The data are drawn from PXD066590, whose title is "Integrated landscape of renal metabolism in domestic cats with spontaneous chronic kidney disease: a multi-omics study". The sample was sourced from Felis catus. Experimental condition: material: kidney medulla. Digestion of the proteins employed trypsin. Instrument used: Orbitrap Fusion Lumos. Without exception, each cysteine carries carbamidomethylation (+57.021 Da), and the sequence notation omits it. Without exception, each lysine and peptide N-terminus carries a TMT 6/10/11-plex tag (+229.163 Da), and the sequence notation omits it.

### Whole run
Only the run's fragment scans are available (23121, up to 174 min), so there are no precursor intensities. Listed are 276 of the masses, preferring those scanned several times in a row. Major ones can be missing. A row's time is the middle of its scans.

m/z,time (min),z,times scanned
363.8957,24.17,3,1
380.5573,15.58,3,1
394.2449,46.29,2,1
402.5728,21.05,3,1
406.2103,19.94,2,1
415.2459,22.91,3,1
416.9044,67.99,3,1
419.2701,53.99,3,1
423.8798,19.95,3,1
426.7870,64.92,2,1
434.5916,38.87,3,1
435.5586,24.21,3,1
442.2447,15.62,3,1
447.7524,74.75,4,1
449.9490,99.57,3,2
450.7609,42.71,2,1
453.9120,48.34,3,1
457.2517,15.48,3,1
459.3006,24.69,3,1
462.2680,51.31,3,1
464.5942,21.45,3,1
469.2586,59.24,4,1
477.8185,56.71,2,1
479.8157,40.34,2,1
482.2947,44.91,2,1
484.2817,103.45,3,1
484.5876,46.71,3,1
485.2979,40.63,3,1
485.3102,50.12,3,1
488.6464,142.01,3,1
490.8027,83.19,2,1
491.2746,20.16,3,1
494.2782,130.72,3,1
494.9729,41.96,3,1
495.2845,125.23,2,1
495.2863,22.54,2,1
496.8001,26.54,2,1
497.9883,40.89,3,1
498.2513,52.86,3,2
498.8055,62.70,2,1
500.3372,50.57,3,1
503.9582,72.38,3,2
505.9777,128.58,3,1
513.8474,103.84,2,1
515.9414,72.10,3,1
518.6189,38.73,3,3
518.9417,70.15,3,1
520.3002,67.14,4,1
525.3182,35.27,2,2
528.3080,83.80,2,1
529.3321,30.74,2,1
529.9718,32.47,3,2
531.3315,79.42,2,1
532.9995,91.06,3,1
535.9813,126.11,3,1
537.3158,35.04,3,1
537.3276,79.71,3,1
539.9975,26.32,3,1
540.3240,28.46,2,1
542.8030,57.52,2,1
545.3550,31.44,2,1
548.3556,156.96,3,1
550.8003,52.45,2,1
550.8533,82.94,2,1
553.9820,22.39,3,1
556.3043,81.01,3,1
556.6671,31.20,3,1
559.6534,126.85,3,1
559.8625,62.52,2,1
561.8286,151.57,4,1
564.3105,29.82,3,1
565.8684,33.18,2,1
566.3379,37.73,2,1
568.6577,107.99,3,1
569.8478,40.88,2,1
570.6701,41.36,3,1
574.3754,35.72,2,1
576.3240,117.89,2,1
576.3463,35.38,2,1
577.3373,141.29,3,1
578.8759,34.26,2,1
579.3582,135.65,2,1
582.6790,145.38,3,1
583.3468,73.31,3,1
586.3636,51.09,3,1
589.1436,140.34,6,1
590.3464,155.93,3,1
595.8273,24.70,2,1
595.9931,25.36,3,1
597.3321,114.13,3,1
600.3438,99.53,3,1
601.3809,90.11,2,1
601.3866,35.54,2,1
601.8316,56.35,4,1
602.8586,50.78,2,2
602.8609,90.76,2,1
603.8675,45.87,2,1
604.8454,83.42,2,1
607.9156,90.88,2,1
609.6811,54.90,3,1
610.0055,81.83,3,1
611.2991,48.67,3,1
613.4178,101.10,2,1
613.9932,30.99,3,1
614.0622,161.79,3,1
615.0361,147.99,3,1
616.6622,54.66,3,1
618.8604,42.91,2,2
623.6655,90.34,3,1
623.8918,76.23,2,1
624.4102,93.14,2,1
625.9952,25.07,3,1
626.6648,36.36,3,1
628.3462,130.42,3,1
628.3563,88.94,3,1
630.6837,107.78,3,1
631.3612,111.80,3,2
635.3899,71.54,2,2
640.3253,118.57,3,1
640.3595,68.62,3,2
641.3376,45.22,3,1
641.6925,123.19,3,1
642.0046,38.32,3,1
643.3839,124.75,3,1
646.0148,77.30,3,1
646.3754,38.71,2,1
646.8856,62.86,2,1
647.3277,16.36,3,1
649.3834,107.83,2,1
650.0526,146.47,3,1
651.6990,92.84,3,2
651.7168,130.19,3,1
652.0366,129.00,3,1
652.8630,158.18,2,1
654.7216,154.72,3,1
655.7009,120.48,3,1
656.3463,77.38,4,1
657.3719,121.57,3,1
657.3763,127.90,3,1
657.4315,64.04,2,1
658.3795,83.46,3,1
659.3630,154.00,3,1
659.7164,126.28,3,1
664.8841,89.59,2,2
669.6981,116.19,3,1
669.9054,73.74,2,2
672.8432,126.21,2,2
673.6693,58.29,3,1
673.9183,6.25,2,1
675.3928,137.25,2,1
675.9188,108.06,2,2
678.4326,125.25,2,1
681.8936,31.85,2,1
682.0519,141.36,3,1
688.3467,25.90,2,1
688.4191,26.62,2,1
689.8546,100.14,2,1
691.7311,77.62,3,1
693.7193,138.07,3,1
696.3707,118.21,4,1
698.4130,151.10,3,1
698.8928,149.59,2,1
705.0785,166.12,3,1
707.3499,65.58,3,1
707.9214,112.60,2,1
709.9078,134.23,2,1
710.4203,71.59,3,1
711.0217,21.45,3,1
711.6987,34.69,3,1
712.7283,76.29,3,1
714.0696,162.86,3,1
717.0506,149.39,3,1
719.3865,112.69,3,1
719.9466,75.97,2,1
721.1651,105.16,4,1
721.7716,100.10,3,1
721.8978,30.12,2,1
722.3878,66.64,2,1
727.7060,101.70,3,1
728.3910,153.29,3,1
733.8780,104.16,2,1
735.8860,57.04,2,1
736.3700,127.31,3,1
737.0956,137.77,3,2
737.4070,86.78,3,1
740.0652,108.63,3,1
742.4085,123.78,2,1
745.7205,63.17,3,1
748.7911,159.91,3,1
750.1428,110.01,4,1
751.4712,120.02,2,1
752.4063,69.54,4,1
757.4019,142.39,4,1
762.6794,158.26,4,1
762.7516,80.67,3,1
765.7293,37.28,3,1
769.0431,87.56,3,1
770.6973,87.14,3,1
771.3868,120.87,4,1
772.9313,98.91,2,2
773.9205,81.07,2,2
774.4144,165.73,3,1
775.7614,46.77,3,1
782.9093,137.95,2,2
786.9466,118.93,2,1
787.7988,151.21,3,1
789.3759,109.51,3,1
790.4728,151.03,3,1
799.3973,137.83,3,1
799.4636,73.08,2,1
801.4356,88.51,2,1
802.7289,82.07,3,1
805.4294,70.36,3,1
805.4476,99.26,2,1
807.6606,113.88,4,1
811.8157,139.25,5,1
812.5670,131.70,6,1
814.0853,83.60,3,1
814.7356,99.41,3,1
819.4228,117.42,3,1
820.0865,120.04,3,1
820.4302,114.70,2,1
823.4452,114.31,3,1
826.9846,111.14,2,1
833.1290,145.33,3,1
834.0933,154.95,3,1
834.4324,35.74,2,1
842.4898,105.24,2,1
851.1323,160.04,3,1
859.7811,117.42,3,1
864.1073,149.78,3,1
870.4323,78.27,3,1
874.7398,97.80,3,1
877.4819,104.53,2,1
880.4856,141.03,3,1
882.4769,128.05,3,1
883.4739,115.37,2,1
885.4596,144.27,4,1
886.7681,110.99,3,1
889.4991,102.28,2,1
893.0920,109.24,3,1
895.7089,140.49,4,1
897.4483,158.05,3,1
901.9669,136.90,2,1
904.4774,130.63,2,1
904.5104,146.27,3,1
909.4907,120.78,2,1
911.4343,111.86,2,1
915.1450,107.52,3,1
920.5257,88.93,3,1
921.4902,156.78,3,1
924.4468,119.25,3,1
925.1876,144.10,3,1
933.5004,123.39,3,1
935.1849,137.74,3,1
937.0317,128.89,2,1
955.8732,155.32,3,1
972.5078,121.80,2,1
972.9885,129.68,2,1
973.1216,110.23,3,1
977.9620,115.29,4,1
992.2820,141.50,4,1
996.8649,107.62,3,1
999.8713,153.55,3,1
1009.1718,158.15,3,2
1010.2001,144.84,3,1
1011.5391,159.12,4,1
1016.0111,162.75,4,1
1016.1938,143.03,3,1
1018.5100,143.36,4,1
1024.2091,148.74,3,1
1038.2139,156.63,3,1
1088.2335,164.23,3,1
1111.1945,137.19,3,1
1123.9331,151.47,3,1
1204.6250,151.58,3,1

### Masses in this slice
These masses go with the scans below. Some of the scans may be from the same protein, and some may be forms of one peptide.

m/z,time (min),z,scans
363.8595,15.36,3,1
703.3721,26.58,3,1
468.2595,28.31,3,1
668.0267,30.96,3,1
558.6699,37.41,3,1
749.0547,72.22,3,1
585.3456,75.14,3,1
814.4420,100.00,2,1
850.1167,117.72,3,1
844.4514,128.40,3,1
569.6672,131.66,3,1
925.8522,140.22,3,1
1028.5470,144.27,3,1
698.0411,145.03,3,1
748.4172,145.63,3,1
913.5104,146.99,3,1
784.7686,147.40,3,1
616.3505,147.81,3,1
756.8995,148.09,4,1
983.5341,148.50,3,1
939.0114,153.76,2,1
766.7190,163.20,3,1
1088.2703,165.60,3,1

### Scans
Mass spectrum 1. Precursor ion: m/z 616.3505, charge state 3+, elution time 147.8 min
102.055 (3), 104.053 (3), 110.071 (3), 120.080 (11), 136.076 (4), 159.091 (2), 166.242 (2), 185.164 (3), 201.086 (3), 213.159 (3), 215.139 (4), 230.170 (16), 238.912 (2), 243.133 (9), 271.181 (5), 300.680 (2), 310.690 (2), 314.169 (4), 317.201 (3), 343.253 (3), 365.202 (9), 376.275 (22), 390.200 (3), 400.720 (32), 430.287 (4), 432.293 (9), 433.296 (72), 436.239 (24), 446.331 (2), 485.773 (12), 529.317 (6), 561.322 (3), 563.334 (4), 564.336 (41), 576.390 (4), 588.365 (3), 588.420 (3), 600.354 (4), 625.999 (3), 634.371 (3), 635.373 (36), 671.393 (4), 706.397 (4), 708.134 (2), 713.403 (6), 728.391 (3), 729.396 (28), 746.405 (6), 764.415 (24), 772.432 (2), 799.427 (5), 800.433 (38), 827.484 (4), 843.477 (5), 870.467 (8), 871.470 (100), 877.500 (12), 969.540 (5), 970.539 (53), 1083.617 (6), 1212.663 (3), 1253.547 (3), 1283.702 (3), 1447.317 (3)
Fragment ions: 376.275 = y1 +K, 433.296 = y2 +G, 564.336 = y3 +M, 635.373 = y4 +A, 764.415 = y5 +E, 877.500 = y6 +I, 343.253 = b1 +I, 529.317 = b3 +GE, 600.354 = b4 +A, 729.396 = b5 +E, 800.433 = b6 +A, 871.470 = b7 +A, 970.539 = b8 +V, 1083.617 = b9 +I, 1212.663 = b10 +E, 1283.702 = b11 +A, 746.405 = y5-H2O, 843.477 = a7, 185.164 = int. VI-CO, 201.086 = int. EA, 213.159 = int. VI, 215.139 = int. IE-CO, 243.133 = int. IE, 314.169 = int. IEA, 102.055 = E immonium, 104.053 = M immonium, 230.170 = tag ion
Candidate sequences:
  IGEAEAAVIEAMGK, 0.99

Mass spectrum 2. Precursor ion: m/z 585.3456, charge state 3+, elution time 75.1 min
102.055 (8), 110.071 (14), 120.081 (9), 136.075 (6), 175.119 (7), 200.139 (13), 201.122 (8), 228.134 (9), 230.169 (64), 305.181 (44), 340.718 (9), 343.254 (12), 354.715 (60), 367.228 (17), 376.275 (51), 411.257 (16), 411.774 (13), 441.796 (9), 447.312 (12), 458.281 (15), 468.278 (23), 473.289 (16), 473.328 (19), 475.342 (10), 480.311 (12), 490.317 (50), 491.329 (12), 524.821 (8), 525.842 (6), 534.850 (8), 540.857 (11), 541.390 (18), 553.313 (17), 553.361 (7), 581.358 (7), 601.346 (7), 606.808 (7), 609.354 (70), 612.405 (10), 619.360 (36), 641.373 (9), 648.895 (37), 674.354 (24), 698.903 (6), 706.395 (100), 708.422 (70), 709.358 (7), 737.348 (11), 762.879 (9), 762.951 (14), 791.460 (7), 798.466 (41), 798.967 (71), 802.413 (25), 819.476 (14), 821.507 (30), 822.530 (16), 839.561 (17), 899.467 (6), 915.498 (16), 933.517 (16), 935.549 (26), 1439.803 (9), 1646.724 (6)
Fragment ions: 376.275 = y1 +K, 490.317 = y2 +N, 619.360 = y3 +E, 706.395 = y4 +S, 819.476 = y5 +L, 933.517 = y6 +N, 367.228 = b1 +H, 480.311 = b2 +L, 609.354 = b3 +E, 305.181 = b3²⁺, 708.422 = b4 +V, 354.715 = b4²⁺, 821.507 = b5 +L, 411.257 = b5²⁺, 935.549 = b6 +N, 468.278 = b6²⁺, 524.821 = b7²⁺ +L, 473.289 = y2-NH3, 601.346 = y3-H2O, 581.358 = a3, 200.139 = int. LN-CO, 201.122 = int. LS, 228.134 = int. LN, 102.055 = E immonium, 110.071 = H immonium, 230.169 = tag ion
Candidate sequences:
  HLEVLNLSENK, 0.99
Probable second peptide in the scan: LDSEQLPLRPK [z=3] - 458.281 = b2, 473.328 = y2, 674.354 = b4, 802.413 = b5, 839.561 = y5, 915.498 = b6

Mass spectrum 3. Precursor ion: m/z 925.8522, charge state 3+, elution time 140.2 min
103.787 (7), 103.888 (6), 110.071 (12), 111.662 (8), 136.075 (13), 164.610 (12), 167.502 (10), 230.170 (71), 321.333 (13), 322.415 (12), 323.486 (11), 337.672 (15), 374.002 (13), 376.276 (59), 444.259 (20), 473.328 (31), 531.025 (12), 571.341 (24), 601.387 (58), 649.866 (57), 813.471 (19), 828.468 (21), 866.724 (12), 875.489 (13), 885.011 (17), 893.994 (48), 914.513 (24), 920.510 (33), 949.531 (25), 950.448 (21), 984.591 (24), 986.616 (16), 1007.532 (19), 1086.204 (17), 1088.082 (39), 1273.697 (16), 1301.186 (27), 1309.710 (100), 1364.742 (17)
Fragment ions: 376.276 = y1 +K, 601.387 = y3 +PQ, 1007.532 = y6 +EYN, 1364.742 = y9 +PFI, 571.341 = b4, 813.471 = b6 +LE, 914.513 = b7 +T, 649.866 = b10²⁺ +VER, 828.468 = b13²⁺ +IPF, 885.011 = b14²⁺ +I, 949.531 = b15²⁺ +E, 1088.082 = b17²⁺ +YN, 136.075 = Y immonium, 230.170 = tag ion
Candidate sequences:
  GIGNLETVERIPFIEYNPQK, 0.99

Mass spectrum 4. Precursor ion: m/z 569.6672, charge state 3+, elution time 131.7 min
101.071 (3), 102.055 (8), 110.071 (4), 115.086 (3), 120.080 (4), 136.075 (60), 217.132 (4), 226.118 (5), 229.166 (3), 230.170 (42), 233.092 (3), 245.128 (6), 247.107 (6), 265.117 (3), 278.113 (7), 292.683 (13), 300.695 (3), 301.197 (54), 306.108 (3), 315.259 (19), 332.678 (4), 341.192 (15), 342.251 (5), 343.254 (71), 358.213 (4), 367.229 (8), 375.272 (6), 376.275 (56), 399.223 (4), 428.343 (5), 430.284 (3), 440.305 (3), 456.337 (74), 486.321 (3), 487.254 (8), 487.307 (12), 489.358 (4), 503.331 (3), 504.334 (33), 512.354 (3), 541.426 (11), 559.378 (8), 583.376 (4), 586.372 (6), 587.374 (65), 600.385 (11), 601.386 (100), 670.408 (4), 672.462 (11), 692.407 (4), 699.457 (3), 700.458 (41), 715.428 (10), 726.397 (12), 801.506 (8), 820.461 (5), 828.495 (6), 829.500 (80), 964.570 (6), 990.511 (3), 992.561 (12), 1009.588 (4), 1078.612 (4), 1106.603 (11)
Fragment ions: 376.275 = y1 +K, 504.334 = y2 +Q, 601.386 = y3 +P, 301.197 = y3²⁺, 715.428 = y4 +N, 343.254 = b1 +I, 440.305 = b2 +P, 587.374 = b3 +F, 700.458 = b4 +I, 829.500 = b5 +E, 992.561 = b6 +Y, 1106.603 = b7 +N, 486.321 = y2-H2O, 487.307 = y2-NH3, 583.376 = y3-H2O, 292.683 = y3-NH3²⁺, 990.511 = y6-NH3, 315.259 = a1, 559.378 = a3, 672.462 = a4, 801.506 = a5, 964.570 = a6, 1078.612 = a7, 217.132 = int. PF-CO, 226.118 = int. PQ, 245.128 = int. PF, 278.113 = int. YN, 358.213 = int. PFI, 487.254 = int. PFIE, 101.071 = Q immonium, 102.055 = E immonium, 120.080 = F immonium, 136.075 = Y immonium, 230.170 = tag ion
Candidate sequences:
  IPFIEYNPQK, 0.99

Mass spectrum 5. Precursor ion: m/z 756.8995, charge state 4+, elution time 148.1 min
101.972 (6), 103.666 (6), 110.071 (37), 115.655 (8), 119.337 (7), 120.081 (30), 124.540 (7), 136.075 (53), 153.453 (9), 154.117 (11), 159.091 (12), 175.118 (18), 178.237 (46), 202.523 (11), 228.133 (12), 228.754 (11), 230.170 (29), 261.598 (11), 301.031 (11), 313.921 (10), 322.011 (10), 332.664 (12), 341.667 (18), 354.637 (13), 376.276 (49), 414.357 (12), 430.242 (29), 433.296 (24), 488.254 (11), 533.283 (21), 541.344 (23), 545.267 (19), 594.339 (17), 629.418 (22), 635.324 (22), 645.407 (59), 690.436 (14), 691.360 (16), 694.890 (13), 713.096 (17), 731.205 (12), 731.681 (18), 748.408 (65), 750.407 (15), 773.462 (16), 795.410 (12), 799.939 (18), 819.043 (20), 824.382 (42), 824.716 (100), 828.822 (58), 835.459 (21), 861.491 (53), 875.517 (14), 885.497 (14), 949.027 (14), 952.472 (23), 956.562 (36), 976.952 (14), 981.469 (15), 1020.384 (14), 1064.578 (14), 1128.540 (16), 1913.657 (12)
Fragment ions: 175.118 = y1 +R, 430.242 = y4 +TPG, 545.267 = y5 +D, 341.667 = y6²⁺ +H, 795.410 = y7 +L, 981.469 = y9 +AD, 1128.540 = y10 +F, 488.254 = b2 +EE, 635.324 = b3 +F, 748.408 = b4 +L, 861.491 = b5 +I, 750.407 = b10²⁺, 799.939 = b11²⁺ +V, 835.459 = b12²⁺ +A, 949.027 = b14²⁺ +VQ, 332.664 = y6-H2O²⁺, 110.071 = H immonium, 120.081 = F immonium, 136.075 = Y immonium, 230.170 = tag ion
Candidate sequences:
  EEFLIPIYHQVAVQFADLHDTPGR, 0.99

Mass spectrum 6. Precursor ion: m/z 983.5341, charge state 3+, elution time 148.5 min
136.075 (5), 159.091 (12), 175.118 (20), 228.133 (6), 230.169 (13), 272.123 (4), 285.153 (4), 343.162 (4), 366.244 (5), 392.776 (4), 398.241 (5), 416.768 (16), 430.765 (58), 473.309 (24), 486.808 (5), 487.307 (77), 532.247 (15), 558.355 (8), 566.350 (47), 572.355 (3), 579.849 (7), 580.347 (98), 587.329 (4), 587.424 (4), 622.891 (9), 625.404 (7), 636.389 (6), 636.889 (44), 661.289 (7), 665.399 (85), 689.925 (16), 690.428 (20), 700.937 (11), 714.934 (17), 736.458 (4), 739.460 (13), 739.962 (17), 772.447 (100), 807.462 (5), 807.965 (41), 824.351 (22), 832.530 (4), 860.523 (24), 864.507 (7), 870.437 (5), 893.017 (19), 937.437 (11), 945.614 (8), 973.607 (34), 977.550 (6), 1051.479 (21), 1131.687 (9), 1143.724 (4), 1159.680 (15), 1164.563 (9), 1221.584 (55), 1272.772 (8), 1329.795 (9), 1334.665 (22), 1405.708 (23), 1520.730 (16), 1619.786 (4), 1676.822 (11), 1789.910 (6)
Fragment ions: 175.118 = y1 +R, 532.247 = y4 +QND, 661.289 = y5 +E, 824.351 = y6 +Y, 937.437 = y7 +I, 1051.479 = y8 +N, 1164.563 = y9 +L, 1221.584 = y10 +G, 1334.665 = y11 +L, 1405.708 = y12 +A, 1520.730 = y13 +D, 1619.786 = y14 +V, 1676.822 = y15 +G, 1789.910 = y16 +L, 587.424 = b1 +K, 366.244 = b3²⁺ +GS, 860.523 = b4 +E, 430.765 = b4²⁺, 973.607 = b5 +L, 487.307 = b5²⁺, 1159.680 = b6 +W, 580.347 = b6²⁺, 1272.772 = b7 +L, 636.889 = b7²⁺, 1329.795 = b8 +G, 665.399 = b8²⁺, 714.934 = b9²⁺ +V, 772.447 = b10²⁺ +D, 807.965 = b11²⁺ +A, 864.507 = b12²⁺ +L, 893.017 = b13²⁺ +G, 832.530 = a4, 945.614 = a5, 1131.687 = a6, 228.133 = int. LN, 272.123 = int. GVD, 285.153 = int. GLN, 343.162 = int. GVDA, 398.241 = int. LGLN, 136.075 = Y immonium, 159.091 = W immonium, 230.169 = tag ion
Candidate sequences:
  KGSELWLGVDALGLNIYEQNDR, 0.99

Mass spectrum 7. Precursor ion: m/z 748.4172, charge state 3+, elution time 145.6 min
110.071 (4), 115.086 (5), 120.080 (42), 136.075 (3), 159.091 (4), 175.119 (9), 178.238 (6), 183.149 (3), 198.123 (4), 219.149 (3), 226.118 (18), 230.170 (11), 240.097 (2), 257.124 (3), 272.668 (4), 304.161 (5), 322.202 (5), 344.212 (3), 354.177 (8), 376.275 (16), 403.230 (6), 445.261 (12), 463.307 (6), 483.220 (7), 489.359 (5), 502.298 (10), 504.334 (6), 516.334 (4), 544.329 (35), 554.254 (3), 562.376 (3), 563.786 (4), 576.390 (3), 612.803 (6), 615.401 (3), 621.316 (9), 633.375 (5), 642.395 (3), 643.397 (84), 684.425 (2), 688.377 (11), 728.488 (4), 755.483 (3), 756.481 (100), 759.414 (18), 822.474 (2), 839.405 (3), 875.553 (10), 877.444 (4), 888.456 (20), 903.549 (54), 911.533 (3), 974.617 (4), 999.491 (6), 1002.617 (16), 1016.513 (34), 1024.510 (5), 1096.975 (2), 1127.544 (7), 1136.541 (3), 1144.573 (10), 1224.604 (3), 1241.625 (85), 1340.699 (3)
Fragment ions: 175.119 = y1 +R, 304.161 = y2 +E, 403.230 = y3 +V, 502.298 = y4 +V, 688.377 = y5 +W, 759.414 = y6 +A, 888.456 = y7 +E, 1016.513 = y8 +Q, 1144.573 = y9 +Q, 1241.625 = y10 +P, 621.316 = y10²⁺, 1340.699 = y11 +V, 344.212 = b1 +N, 445.261 = b2 +T, 544.329 = b3 +V, 643.397 = b4 +V, 756.481 = b5 +L, 903.549 = b6 +F, 1002.617 = b7 +V, 999.491 = y8-NH3, 1127.544 = y9-NH3, 563.786 = y9-H2O²⁺, 1224.604 = y10-NH3, 612.803 = y10-NH3²⁺, 516.334 = a3, 615.401 = a4, 728.488 = a5, 875.553 = a6, 974.617 = a7, 198.123 = int. PQ-CO, 226.118 = int. PQ, 257.124 = int. QQ, 354.177 = int. PQQ, 483.220 = int. PQQE, 554.254 = int. PQQEA, 120.080 = F immonium, 159.091 = W immonium, 230.170 = tag ion
Candidate sequences:
  NTVVLFVPQQEAWVVER, 0.99

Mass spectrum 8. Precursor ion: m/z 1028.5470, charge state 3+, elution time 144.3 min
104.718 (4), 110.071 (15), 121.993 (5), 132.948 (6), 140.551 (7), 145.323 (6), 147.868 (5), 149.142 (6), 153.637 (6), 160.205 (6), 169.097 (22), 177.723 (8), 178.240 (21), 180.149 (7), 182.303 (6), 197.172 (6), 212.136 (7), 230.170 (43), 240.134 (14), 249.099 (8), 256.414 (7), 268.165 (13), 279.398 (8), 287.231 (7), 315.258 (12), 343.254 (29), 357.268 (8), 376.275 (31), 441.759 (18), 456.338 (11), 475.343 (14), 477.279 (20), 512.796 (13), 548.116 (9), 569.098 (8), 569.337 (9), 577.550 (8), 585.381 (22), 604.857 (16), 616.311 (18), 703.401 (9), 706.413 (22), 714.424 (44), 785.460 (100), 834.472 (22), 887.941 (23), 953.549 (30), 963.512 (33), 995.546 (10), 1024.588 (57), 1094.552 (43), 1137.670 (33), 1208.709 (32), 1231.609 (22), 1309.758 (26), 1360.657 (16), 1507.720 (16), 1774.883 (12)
Fragment ions: 376.275 = y1 +K, 475.343 = y2 +V, 706.413 = y4 +CA, 834.472 = y5 +Q, 963.512 = y6 +E, 1094.552 = y7 +M, 1231.609 = y8 +H, 616.311 = y8²⁺, 1360.657 = y9 +E, 1507.720 = y10 +F, 1774.883 = y13 +PAV, 887.941 = y13²⁺, 343.254 = b1 +I, 456.338 = b2 +I, 585.381 = b3 +E, 714.424 = b4 +E, 785.460 = b5 +A, 953.549 = b7 +PA, 1024.588 = b8 +A, 1137.670 = b9 +I, 1208.709 = b10 +A, 1309.758 = b11 +T, 995.546 = b17²⁺, 315.258 = a1, 169.097 = int. AP, 240.134 = int. APA, 268.165 = int. PAV, 110.071 = H immonium, 230.170 = tag ion
Candidate sequences:
  IIEEAPAAIATPAVFEHMEQCAVK, 0.99

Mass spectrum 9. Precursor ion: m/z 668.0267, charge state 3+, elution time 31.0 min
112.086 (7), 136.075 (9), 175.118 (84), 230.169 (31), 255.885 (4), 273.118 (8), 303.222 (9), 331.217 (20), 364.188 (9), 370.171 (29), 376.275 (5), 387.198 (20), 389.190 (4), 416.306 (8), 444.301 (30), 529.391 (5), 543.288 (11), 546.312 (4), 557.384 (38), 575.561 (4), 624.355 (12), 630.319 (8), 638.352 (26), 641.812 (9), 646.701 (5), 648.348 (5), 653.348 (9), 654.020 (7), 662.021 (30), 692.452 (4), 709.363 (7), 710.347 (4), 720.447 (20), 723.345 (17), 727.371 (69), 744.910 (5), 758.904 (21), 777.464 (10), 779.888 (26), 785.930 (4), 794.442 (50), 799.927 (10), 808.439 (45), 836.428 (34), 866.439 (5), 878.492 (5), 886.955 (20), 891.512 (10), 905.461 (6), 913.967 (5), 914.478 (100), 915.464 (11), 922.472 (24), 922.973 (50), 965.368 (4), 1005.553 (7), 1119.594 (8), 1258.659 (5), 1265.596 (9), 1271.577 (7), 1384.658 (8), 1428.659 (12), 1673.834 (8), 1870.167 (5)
Fragment ions: 175.118 = y1 +R, 387.198 = y3 +PD, 543.288 = y5 +GV, 630.319 = y6 +S, 727.371 = y7 +P, 364.188 = y7²⁺, 641.812 = y12²⁺, 723.345 = y13²⁺ +Y, 779.888 = y14²⁺ +I, 836.428 = y15²⁺ +I, 331.217 = b1 +T, 444.301 = b2 +I, 557.384 = b3 +I, 720.447 = b4 +Y, 777.464 = b5 +G, 891.512 = b6 +N, 1005.553 = b7 +N, 1119.594 = b8 +N, 638.352 = b9²⁺ +R, 758.904 = b12²⁺ +PSG, 808.439 = b13²⁺ +V, 914.478 = b15²⁺ +PD, 273.118 = y2-NH3, 370.171 = y3-NH3, 709.363 = y7-H2O, 710.347 = y7-NH3, 866.439 = y8-NH3, 1265.596 = y12-NH3, 1428.659 = y13-NH3, 1258.659 = b9-NH3, 799.927 = b13-NH3²⁺, 303.222 = a1, 416.306 = a2, 529.391 = a3, 692.452 = a4, 662.021 = precursor-H2O³⁺, 112.086 = R-NH3 immonium, 136.075 = Y immonium, 230.169 = tag ion
Candidate sequences:
  TIIYGNNNRPSGVPDR, 0.75
  something unlisted, 0.25

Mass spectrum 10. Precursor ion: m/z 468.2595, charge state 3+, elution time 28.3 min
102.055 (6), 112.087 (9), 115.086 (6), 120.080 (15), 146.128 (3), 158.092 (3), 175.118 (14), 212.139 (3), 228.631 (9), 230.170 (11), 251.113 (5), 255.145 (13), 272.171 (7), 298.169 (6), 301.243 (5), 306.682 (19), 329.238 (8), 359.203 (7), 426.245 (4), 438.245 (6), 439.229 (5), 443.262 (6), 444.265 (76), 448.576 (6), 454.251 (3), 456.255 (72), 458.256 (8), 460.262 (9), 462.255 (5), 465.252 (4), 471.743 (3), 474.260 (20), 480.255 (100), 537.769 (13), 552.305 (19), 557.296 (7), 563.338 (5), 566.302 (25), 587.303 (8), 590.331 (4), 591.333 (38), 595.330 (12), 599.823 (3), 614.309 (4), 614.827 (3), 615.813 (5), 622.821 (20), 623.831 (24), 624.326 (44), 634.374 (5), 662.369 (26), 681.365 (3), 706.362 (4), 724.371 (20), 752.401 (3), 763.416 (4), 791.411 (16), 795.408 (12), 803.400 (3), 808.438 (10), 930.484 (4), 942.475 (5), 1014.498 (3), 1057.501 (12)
Fragment ions: 175.118 = y1 +R, 272.171 = y2 +P, 359.203 = y3 +S, 456.255 = y4 +P, 228.631 = y4²⁺, 306.682 = y5²⁺ +R, 480.255 = y8²⁺ +FAE, 537.769 = y9²⁺ +D, 329.238 = b1 +V, 444.265 = b2 +D, 591.333 = b3 +F, 662.369 = b4 +A, 791.411 = b5 +E, 474.260 = b6²⁺ +R, 566.302 = b8²⁺ +PS, 614.827 = b9²⁺ +P, 158.092 = y1-NH3, 255.145 = y2-NH3, 438.245 = y4-H2O, 439.229 = y4-NH3, 595.330 = y5-NH3, 298.169 = y5-NH3²⁺, 724.371 = y6-NH3, 795.408 = y7-NH3, 942.475 = y8-NH3, 471.743 = y8-NH3²⁺, 1057.501 = y9-NH3, 930.484 = b6-NH3, 465.252 = b6-H2O²⁺, 557.296 = b8-H2O²⁺, 301.243 = a1, 563.338 = a3, 634.374 = a4, 763.416 = a5, 462.255 = precursor-H2O³⁺, 102.055 = E immonium, 112.087 = R-NH3 immonium, 120.080 = F immonium, 230.170 = tag ion
Candidate sequences:
  VDFAERPSPR, 0.99

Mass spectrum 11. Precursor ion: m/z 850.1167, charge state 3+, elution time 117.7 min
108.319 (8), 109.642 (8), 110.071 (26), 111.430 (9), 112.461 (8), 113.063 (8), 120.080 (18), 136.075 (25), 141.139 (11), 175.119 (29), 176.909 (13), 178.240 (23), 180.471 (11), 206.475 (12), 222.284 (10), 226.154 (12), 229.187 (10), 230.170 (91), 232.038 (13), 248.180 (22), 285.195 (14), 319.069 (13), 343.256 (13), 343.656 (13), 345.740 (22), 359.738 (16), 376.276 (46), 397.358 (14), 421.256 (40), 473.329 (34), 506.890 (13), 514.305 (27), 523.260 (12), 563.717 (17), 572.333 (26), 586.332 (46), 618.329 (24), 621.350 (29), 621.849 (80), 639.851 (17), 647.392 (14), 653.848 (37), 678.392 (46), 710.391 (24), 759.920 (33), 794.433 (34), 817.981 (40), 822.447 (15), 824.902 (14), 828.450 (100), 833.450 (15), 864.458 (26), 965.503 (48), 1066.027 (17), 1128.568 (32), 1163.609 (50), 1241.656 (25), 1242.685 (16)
Fragment ions: 175.119 = y1 +R, 421.256 = y3 +FV, 864.458 = y8, 965.503 = y9 +T, 1128.568 = y10 +Y, 1241.656 = y11 +L, 359.738 = b2²⁺ +MK, 618.329 = b7²⁺, 653.848 = b8²⁺ +A, 710.391 = b9²⁺ +L, 1242.685 = b8-CH4SO, 828.450 = precursor-CH4SO³⁺, 120.080 = F immonium, 136.075 = Y immonium, 230.170 = tag ion
Candidate sequences:
  MKPM[Oxidation]EGSALYTGSALDFVR via the M+1 peak, 0.70
  M[Oxidation]KPMEGSALYTGSALDFVR via the M+1 peak, 0.15
  something unlisted, 0.15
Too few site-determining ions to place the modification firmly.

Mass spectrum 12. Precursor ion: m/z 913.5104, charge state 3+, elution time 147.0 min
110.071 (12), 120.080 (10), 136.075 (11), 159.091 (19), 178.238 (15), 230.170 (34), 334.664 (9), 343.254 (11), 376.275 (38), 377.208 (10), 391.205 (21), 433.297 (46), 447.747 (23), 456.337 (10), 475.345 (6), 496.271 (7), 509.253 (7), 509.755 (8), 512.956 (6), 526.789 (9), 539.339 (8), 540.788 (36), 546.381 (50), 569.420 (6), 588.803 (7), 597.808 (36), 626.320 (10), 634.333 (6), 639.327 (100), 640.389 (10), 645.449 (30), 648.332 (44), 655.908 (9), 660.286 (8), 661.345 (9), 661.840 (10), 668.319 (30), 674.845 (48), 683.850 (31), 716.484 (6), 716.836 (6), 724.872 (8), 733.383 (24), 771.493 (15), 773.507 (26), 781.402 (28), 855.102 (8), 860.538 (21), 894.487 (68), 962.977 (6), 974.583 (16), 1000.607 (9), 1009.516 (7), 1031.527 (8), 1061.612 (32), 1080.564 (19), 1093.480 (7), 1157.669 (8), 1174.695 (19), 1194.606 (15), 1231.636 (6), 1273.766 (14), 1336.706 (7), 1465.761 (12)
Fragment ions: 376.275 = y1 +K, 433.297 = y2 +G, 546.381 = y3 +L, 645.449 = y4 +V, 716.484 = y5 +A, 773.507 = y6 +G, 860.538 = y7 +S, 974.583 = y8 +N, 1061.612 = y9 +S, 1174.695 = y10 +I, 1273.766 = y11 +V, 496.271 = b2 +EH, 668.319 = b4 +GD, 334.664 = b4²⁺, 781.402 = b5 +I, 391.205 = b5²⁺, 894.487 = b6 +L, 447.747 = b6²⁺, 1080.564 = b7 +W, 540.788 = b7²⁺, 1194.606 = b8 +N, 597.808 = b8²⁺, 648.332 = b9²⁺ +T, 683.850 = b10²⁺ +A, 1465.761 = b11 +V, 733.383 = b11²⁺, 1157.669 = y10-NH3, 588.803 = b8-H2O²⁺, 639.327 = b9-H2O²⁺, 674.845 = b10-H2O²⁺, 724.872 = b11-NH3²⁺, 110.071 = H immonium, 159.091 = W immonium, 230.170 = tag ion
Candidate sequences:
  EHGDILWNTAVVISNSGAVLGK, 0.99

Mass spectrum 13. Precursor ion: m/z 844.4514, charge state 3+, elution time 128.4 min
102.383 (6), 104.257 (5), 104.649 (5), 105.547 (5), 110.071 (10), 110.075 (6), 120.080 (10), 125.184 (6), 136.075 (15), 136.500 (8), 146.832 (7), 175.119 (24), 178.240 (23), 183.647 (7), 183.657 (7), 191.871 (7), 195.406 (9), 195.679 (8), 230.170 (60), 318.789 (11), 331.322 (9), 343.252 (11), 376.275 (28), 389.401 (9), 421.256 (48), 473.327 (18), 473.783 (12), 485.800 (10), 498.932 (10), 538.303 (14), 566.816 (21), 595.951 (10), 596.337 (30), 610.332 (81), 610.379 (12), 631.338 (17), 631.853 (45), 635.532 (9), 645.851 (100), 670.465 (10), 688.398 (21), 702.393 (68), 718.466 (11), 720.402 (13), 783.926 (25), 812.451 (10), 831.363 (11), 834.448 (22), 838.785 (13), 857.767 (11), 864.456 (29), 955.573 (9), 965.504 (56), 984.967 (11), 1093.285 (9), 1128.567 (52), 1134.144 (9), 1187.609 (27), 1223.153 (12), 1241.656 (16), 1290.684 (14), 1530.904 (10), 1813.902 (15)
Fragment ions: 175.119 = y1 +R, 421.256 = y3 +FV, 720.402 = y6 +ALD, 864.456 = y8 +GS, 965.504 = y9 +T, 1128.567 = y10 +Y, 1241.656 = y11 +L, 718.466 = b2 +MK, 473.783 = b4²⁺ +PM, 538.303 = b5²⁺ +E, 566.816 = b6²⁺ +G, 610.332 = b7²⁺ +S, 1290.684 = b8 +A, 645.851 = b8²⁺, 702.393 = b9²⁺ +L, 783.926 = b10²⁺ +Y, 834.448 = b11²⁺ +T, 120.080 = F immonium, 136.075 = Y immonium, 230.170 = tag ion
Candidate sequences:
  MKPMEGSALYTGSALDFVR, 0.99

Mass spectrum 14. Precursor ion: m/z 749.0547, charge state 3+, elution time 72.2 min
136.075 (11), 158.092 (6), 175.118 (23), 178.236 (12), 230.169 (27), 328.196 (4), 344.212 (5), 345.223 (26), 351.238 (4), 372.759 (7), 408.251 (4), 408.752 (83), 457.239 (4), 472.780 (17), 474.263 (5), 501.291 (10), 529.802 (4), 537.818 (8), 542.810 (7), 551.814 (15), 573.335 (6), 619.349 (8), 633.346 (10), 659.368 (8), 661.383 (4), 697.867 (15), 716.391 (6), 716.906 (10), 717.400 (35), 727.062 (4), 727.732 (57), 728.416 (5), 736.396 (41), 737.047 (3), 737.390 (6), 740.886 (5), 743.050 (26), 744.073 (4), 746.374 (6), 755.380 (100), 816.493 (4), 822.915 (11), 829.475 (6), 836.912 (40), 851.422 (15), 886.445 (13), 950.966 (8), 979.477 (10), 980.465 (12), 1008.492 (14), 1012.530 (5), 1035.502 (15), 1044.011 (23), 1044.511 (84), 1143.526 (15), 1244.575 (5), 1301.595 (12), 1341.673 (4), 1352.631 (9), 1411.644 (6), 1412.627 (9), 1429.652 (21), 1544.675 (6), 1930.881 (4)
Fragment ions: 175.118 = y1 +R, 345.223 = y3 +GL, 474.263 = y4 +E, 573.335 = y5 +V, 736.396 = y6 +Y, 851.422 = y7 +D, 980.465 = y8 +E, 1143.526 = y9 +Y, 1244.575 = y10 +T, 1301.595 = y11 +G, 1429.652 = y12 +Q, 1544.675 = y13 +D, 344.212 = b1 +N, 351.238 = b2²⁺ +K, 816.493 = b3 +D, 408.752 = b3²⁺, 472.780 = b4²⁺ +Q, 501.291 = b5²⁺ +G, 551.814 = b6²⁺ +T, 633.346 = b7²⁺ +Y, 697.867 = b8²⁺ +E, 755.380 = b9²⁺ +D, 836.912 = b10²⁺ +Y, 886.445 = b11²⁺ +V, 950.966 = b12²⁺ +E, 979.477 = b13²⁺ +G, 158.092 = y1-NH3, 328.196 = y3-NH3, 457.239 = y4-NH3, 1411.644 = y12-H2O, 1412.627 = y12-NH3, 542.810 = b6-H2O²⁺, 746.374 = b9-H2O²⁺, 743.050 = precursor-H2O³⁺, 136.075 = Y immonium, 230.169 = tag ion
Candidate sequences:
  NKDQGTYEDYVEGLR, 0.99

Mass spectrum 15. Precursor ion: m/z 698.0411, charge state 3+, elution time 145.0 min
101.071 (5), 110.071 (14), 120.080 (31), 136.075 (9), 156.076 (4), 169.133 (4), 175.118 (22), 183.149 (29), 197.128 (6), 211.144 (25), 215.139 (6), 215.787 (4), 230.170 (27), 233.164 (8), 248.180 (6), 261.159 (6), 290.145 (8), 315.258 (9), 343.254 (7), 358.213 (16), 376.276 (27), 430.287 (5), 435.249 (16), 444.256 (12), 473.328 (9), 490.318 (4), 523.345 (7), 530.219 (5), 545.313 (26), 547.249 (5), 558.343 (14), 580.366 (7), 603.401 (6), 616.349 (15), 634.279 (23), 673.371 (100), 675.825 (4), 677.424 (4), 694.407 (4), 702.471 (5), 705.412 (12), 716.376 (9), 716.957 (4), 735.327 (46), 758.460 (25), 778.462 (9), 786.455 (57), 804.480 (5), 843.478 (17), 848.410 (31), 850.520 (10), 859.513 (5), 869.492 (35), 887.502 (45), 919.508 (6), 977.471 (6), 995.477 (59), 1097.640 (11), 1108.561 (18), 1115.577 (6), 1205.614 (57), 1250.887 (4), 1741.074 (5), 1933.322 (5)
Fragment ions: 175.118 = y1 +R, 290.145 = y2 +D, 547.249 = y4 +QE, 634.279 = y5 +S, 735.327 = y6 +T, 848.410 = y7 +L, 995.477 = y8 +F, 1108.561 = y9 +L, 1205.614 = y10 +P, 343.254 = b1 +L, 430.287 = b2 +S, 545.313 = b3 +D, 616.349 = b4 +A, 673.371 = b5 +G, 786.455 = b6 +I, 887.502 = b7 +T, 1097.640 = b9 +PL, 530.219 = y4-NH3, 977.471 = y8-H2O, 869.492 = b7-H2O, 315.258 = a1, 758.460 = a6, 859.513 = a7, 183.149 = int. PL-CO, 197.128 = int. IT-H2O, 211.144 = int. PL, 215.139 = int. IT, 233.164 = int. LF-CO, 261.159 = int. LF, 358.213 = int. PLF, 101.071 = Q immonium, 120.080 = F immonium, 230.170 = tag ion
Candidate sequences:
  LSDAGITPLFLTSQEDR, 0.99

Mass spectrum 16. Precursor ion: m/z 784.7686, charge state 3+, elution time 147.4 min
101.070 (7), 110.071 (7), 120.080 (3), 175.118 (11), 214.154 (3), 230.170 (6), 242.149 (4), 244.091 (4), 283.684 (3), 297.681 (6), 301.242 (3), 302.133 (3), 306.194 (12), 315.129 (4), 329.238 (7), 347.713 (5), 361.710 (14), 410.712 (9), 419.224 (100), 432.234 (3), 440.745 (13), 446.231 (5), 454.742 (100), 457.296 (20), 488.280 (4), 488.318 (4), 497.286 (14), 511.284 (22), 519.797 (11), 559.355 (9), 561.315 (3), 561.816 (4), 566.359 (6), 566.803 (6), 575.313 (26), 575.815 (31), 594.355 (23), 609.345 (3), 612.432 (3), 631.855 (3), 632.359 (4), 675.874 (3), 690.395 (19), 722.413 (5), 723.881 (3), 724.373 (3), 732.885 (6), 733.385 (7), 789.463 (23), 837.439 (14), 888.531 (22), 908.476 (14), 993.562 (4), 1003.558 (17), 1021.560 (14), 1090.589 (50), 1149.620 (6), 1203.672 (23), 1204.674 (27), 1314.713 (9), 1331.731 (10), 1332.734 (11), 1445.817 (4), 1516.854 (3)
Fragment ions: 175.118 = y1 +R, 488.318 = y4 +SLL, 559.355 = y5 +A, 690.395 = y6 +M, 789.463 = y7 +V, 888.531 = y8 +V, 1003.558 = y9 +D, 1090.589 = y10 +S, 1203.672 = y11 +I, 1331.731 = y12 +Q, 329.238 = b1 +V, 457.296 = b2 +Q, 594.355 = b3 +H, 297.681 = b3²⁺, 722.413 = b4 +Q, 361.710 = b4²⁺, 837.439 = b5 +D, 419.224 = b5²⁺, 908.476 = b6 +A, 454.742 = b6²⁺, 1021.560 = b7 +L, 511.284 = b7²⁺, 1149.620 = b8 +Q, 575.313 = b8²⁺, 631.855 = b9²⁺ +I, 732.885 = b11²⁺ +SD, 1314.713 = y12-NH3, 410.712 = b5-NH3²⁺, 446.231 = b6-NH3²⁺, 566.803 = b8-NH3²⁺, 723.881 = b11-H2O²⁺, 724.373 = b11-NH3²⁺, 301.242 = a1, 566.359 = a3, 993.562 = a7, 214.154 = int. LQ-CO, 242.149 = int. LQ, 244.091 = int. QD, 302.133 = int. SDV, 315.129 = int. QDA, 101.070 = Q immonium, 110.071 = H immonium, 230.170 = tag ion, 575.815 = b8²⁺+i, 632.359 = b9²⁺+i, 733.385 = b11²⁺+i, 1204.674 = y11+i, 1332.734 = y12+i
Candidate sequences:
  VQHQDALQISDVVMASLLR, 0.99

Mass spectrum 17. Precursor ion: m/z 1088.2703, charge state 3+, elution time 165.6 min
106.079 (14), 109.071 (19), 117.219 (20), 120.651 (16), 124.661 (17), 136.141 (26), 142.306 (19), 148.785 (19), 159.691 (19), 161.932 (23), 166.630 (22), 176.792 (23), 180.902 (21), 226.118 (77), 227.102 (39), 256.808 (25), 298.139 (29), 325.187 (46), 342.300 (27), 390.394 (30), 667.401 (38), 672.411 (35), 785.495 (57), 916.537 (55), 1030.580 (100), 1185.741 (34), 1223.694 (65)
Fragment ions: 667.401 = y3 +YQK, 1223.694 = y9, 672.411 = b4, 785.495 = b5 +L, 916.537 = b6 +M, 1030.580 = b7 +N, 298.139 = int. PEA, 325.187 = int. PQV
Candidate sequences:
  TVLELMNPEAQLPQVFPFAAGLYQK, 0.90

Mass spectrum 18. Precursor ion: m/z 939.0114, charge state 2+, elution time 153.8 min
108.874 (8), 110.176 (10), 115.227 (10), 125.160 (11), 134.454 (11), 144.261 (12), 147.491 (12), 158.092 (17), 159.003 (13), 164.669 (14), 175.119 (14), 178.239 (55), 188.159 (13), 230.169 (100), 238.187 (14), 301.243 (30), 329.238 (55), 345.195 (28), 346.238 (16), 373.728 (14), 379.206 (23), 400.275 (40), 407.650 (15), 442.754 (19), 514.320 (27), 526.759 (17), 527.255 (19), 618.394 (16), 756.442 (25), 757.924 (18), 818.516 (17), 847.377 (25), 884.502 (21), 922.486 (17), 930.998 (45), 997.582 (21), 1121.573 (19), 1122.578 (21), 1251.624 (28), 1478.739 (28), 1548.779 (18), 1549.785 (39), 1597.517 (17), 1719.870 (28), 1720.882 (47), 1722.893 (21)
Fragment ions: 175.119 = y1 +R, 379.206 = y3 +FG, 1121.573 = y9, 1548.779 = y13, 329.238 = b1 +V, 400.275 = b2 +A, 514.320 = b3 +N, 756.442 = b5 +LE, 884.502 = b6 +Q, 997.582 = b7 +L, 158.092 = y1-NH3, 301.243 = a1, 230.169 = tag ion, 1122.578 = y9+i
Candidate sequences:
  VANLEQLMQLEFGR, 0.99

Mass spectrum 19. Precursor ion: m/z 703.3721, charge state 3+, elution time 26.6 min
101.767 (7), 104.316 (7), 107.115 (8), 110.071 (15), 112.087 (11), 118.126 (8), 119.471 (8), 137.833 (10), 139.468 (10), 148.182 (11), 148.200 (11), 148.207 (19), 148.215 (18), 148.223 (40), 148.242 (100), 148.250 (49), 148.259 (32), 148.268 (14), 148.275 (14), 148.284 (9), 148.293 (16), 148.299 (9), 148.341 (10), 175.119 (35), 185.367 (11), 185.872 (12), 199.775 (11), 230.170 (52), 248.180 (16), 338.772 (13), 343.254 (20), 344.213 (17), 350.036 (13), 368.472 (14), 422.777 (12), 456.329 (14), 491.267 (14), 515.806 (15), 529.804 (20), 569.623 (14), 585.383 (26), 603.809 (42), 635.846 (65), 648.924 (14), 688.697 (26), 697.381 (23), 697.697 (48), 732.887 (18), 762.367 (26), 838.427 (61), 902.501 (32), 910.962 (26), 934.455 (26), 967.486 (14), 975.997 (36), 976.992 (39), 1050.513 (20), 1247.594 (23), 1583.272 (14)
Fragment ions: 175.119 = y1 +R, 838.427 = y7, 1050.513 = y9 +PD, 603.809 = y10²⁺ +R, 762.367 = y13²⁺ +TTD, 343.254 = b1 +L, 585.383 = b3 +LE, 902.501 = b6 +TTD, 529.804 = b7²⁺ +R, 635.846 = b9²⁺ +PD, 732.887 = b11²⁺ +GH, 910.962 = b14²⁺ +QNN, 697.697 = precursor-NH3³⁺, 110.071 = H immonium, 112.087 = R-NH3 immonium, 230.170 = tag ion
Candidate sequences:
  LLETTDRPDGHQNNLR, 0.99

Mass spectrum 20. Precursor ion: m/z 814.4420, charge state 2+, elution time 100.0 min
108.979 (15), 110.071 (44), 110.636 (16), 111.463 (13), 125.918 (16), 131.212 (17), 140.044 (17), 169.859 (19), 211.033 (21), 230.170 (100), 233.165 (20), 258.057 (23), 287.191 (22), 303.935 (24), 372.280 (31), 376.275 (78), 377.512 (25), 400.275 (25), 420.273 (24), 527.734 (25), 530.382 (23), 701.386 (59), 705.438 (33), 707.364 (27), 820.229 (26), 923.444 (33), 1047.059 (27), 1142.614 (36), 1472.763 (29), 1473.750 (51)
Fragment ions: 376.275 = y1 +K, 705.438 = y4 +ESI, 287.191 = b1 +G, 400.275 = b2 +I, 707.364 = b4 +FC, 923.444 = b6 +TD, 372.280 = a2, 230.170 = tag ion
Candidate sequences:
  GIFCTDESIK, 0.99

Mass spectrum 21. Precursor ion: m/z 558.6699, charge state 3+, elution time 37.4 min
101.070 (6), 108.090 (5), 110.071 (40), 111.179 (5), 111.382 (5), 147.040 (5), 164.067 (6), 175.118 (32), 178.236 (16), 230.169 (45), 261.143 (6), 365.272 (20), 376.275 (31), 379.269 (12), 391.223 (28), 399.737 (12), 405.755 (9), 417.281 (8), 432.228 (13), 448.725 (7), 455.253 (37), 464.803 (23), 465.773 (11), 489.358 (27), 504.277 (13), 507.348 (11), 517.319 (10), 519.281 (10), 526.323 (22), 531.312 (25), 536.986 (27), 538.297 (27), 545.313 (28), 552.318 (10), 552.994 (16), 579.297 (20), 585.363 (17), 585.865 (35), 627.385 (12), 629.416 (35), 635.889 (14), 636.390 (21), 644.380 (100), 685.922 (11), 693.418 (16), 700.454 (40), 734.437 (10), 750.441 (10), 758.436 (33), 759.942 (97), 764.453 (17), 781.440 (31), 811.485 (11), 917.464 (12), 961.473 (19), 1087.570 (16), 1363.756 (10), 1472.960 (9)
Fragment ions: 175.118 = y1 +R, 504.277 = y4 +TVE, 917.464 = y8, 1087.570 = y10 +GI, 379.269 = b3²⁺ +KGI, 464.803 = b5²⁺ +GN, 585.865 = b7²⁺ +LE, 636.390 = b8²⁺ +T, 685.922 = b9²⁺ +V, 750.441 = b10²⁺ +E, 627.385 = b8-H2O²⁺, 552.994 = precursor-NH3³⁺, 230.169 = tag ion
Candidate sequences:
  KGIGNLETVER, 0.99

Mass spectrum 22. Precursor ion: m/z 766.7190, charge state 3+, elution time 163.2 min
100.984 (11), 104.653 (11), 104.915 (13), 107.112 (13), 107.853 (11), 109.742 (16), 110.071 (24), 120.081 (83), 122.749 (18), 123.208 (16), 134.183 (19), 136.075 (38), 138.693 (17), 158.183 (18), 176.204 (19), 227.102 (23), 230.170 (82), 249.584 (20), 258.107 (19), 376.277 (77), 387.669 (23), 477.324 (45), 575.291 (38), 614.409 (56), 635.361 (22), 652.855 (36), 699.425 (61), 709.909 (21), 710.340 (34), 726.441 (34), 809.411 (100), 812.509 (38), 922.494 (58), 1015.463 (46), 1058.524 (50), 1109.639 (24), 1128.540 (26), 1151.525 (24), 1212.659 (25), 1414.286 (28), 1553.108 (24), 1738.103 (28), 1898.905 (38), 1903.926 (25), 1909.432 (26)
Fragment ions: 575.291 = y5, 1015.463 = y8 +YNY, 1128.540 = y9 +L, 710.340 = b4, 809.411 = b5 +V, 922.494 = b6 +I, 120.081 = F immonium, 136.075 = Y immonium, 230.170 = tag ion
Candidate sequences:
  FMDSVIFTLYNYASNQR, 0.90

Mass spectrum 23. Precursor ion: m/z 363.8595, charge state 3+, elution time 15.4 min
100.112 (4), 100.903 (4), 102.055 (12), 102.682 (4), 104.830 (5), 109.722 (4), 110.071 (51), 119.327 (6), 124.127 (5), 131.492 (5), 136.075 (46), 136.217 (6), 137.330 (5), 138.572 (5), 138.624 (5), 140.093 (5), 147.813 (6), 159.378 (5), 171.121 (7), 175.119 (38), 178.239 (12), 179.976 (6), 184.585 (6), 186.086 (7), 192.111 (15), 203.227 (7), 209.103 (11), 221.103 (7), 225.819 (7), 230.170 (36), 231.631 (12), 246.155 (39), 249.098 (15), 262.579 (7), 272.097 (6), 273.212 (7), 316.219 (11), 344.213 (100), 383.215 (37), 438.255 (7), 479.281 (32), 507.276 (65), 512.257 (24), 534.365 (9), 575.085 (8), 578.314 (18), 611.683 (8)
Fragment ions: 175.119 = y1 +R, 246.155 = y2 +A, 383.215 = y3 +H, 192.111 = y3²⁺, 512.257 = y4 +E, 344.213 = b1 +N, 507.276 = b2 +Y, 578.314 = b3 +A, 316.219 = a1, 479.281 = a2, 209.103 = int. HA, 102.055 = E immonium, 110.071 = H immonium, 136.075 = Y immonium, 230.170 = tag ion
Candidate sequences:
  NYAEHAR, 0.99

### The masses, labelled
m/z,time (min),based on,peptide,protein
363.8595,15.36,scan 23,NYAEHAR,FAHD1
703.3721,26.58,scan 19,LLETTDRPDGHQNNLR,KPNB1
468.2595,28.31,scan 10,VDFAERPSPR,Sulfotransferase (A0ABI7XJ22)
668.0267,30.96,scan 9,TIIYGNNNRPSGVPDR (uncertain),-
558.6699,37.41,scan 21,KGIGNLETVER,Sulfotransferase (A0ABI7XJ22)
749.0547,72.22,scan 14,NKDQGTYEDYVEGLR,MYL6B
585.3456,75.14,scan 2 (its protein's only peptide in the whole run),HLEVLNLSENK,TBCE (rests on one peptide)
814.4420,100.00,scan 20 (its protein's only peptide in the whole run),GIFCTDESIK,PLPP1 (rests on one peptide)
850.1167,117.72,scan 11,MKPM[Oxidation]EGSALYTGSALDFVR via the M+1 peak (site uncertain),COL6A3
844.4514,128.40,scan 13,MKPMEGSALYTGSALDFVR,COL6A3
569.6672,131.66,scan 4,IPFIEYNPQK,Sulfotransferase (A0ABI7XJ22)
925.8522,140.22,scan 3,GIGNLETVERIPFIEYNPQK,Sulfotransferase (A0ABI7XJ22)
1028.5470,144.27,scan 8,IIEEAPAAIATPAVFEHMEQCAVK,ACACA
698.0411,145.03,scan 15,LSDAGITPLFLTSQEDR,COL6A3
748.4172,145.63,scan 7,NTVVLFVPQQEAWVVER,STOML2
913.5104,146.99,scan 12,EHGDILWNTAVVISNSGAVLGK,UPB1
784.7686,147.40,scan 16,VQHQDALQISDVVMASLLR,KPNB1
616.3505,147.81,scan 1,IGEAEAAVIEAMGK,FLOT2
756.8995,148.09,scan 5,EEFLIPIYHQVAVQFADLHDTPGR,ACACA
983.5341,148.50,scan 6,KGSELWLGVDALGLNIYEQNDR,MSN
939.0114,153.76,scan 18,VANLEQLMQLEFGR,COL6A3
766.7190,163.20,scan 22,FMDSVIFTLYNYASNQR,IQGAP1
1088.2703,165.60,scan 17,TVLELMNPEAQLPQVFPFAAGLYQK,IQGAP1

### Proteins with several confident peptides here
- Scans 3, 4, 10 and 21: 4 peptides of Sulfotransferase (LOC101091113, A0ABI7XJ22). These scans cover residues 83-113 of its 308 residues.
- Scans 5 and 8: 2 peptides of Acetyl-CoA carboxylase 1 (ACACA, A0ABI8ACI9). These scans cover residues 426-449 and 2211-2234 of its 2385 residues.
- Scans 11, 13, 15 and 18: 3 peptides of Collagen type VI alpha 3 chain (COL6A3, A0ABI7X184). These scans cover residues 309-327, 1779-1792 and 2327-2343 of its 2972 residues.
- Scans 16 and 19: 2 peptides of Importin N-terminal domain-containing protein (KPNB1, A0ABI7XTL7). These scans cover residues 510-525 and 595-613 of its 876 residues.
- Scans 17 and 22: 2 peptides of IQ motif containing GTPase activating protein 1 (IQGAP1, A0ABI7Y4J9). These scans cover residues 407-431 and 1001-1017 of its 1657 residues.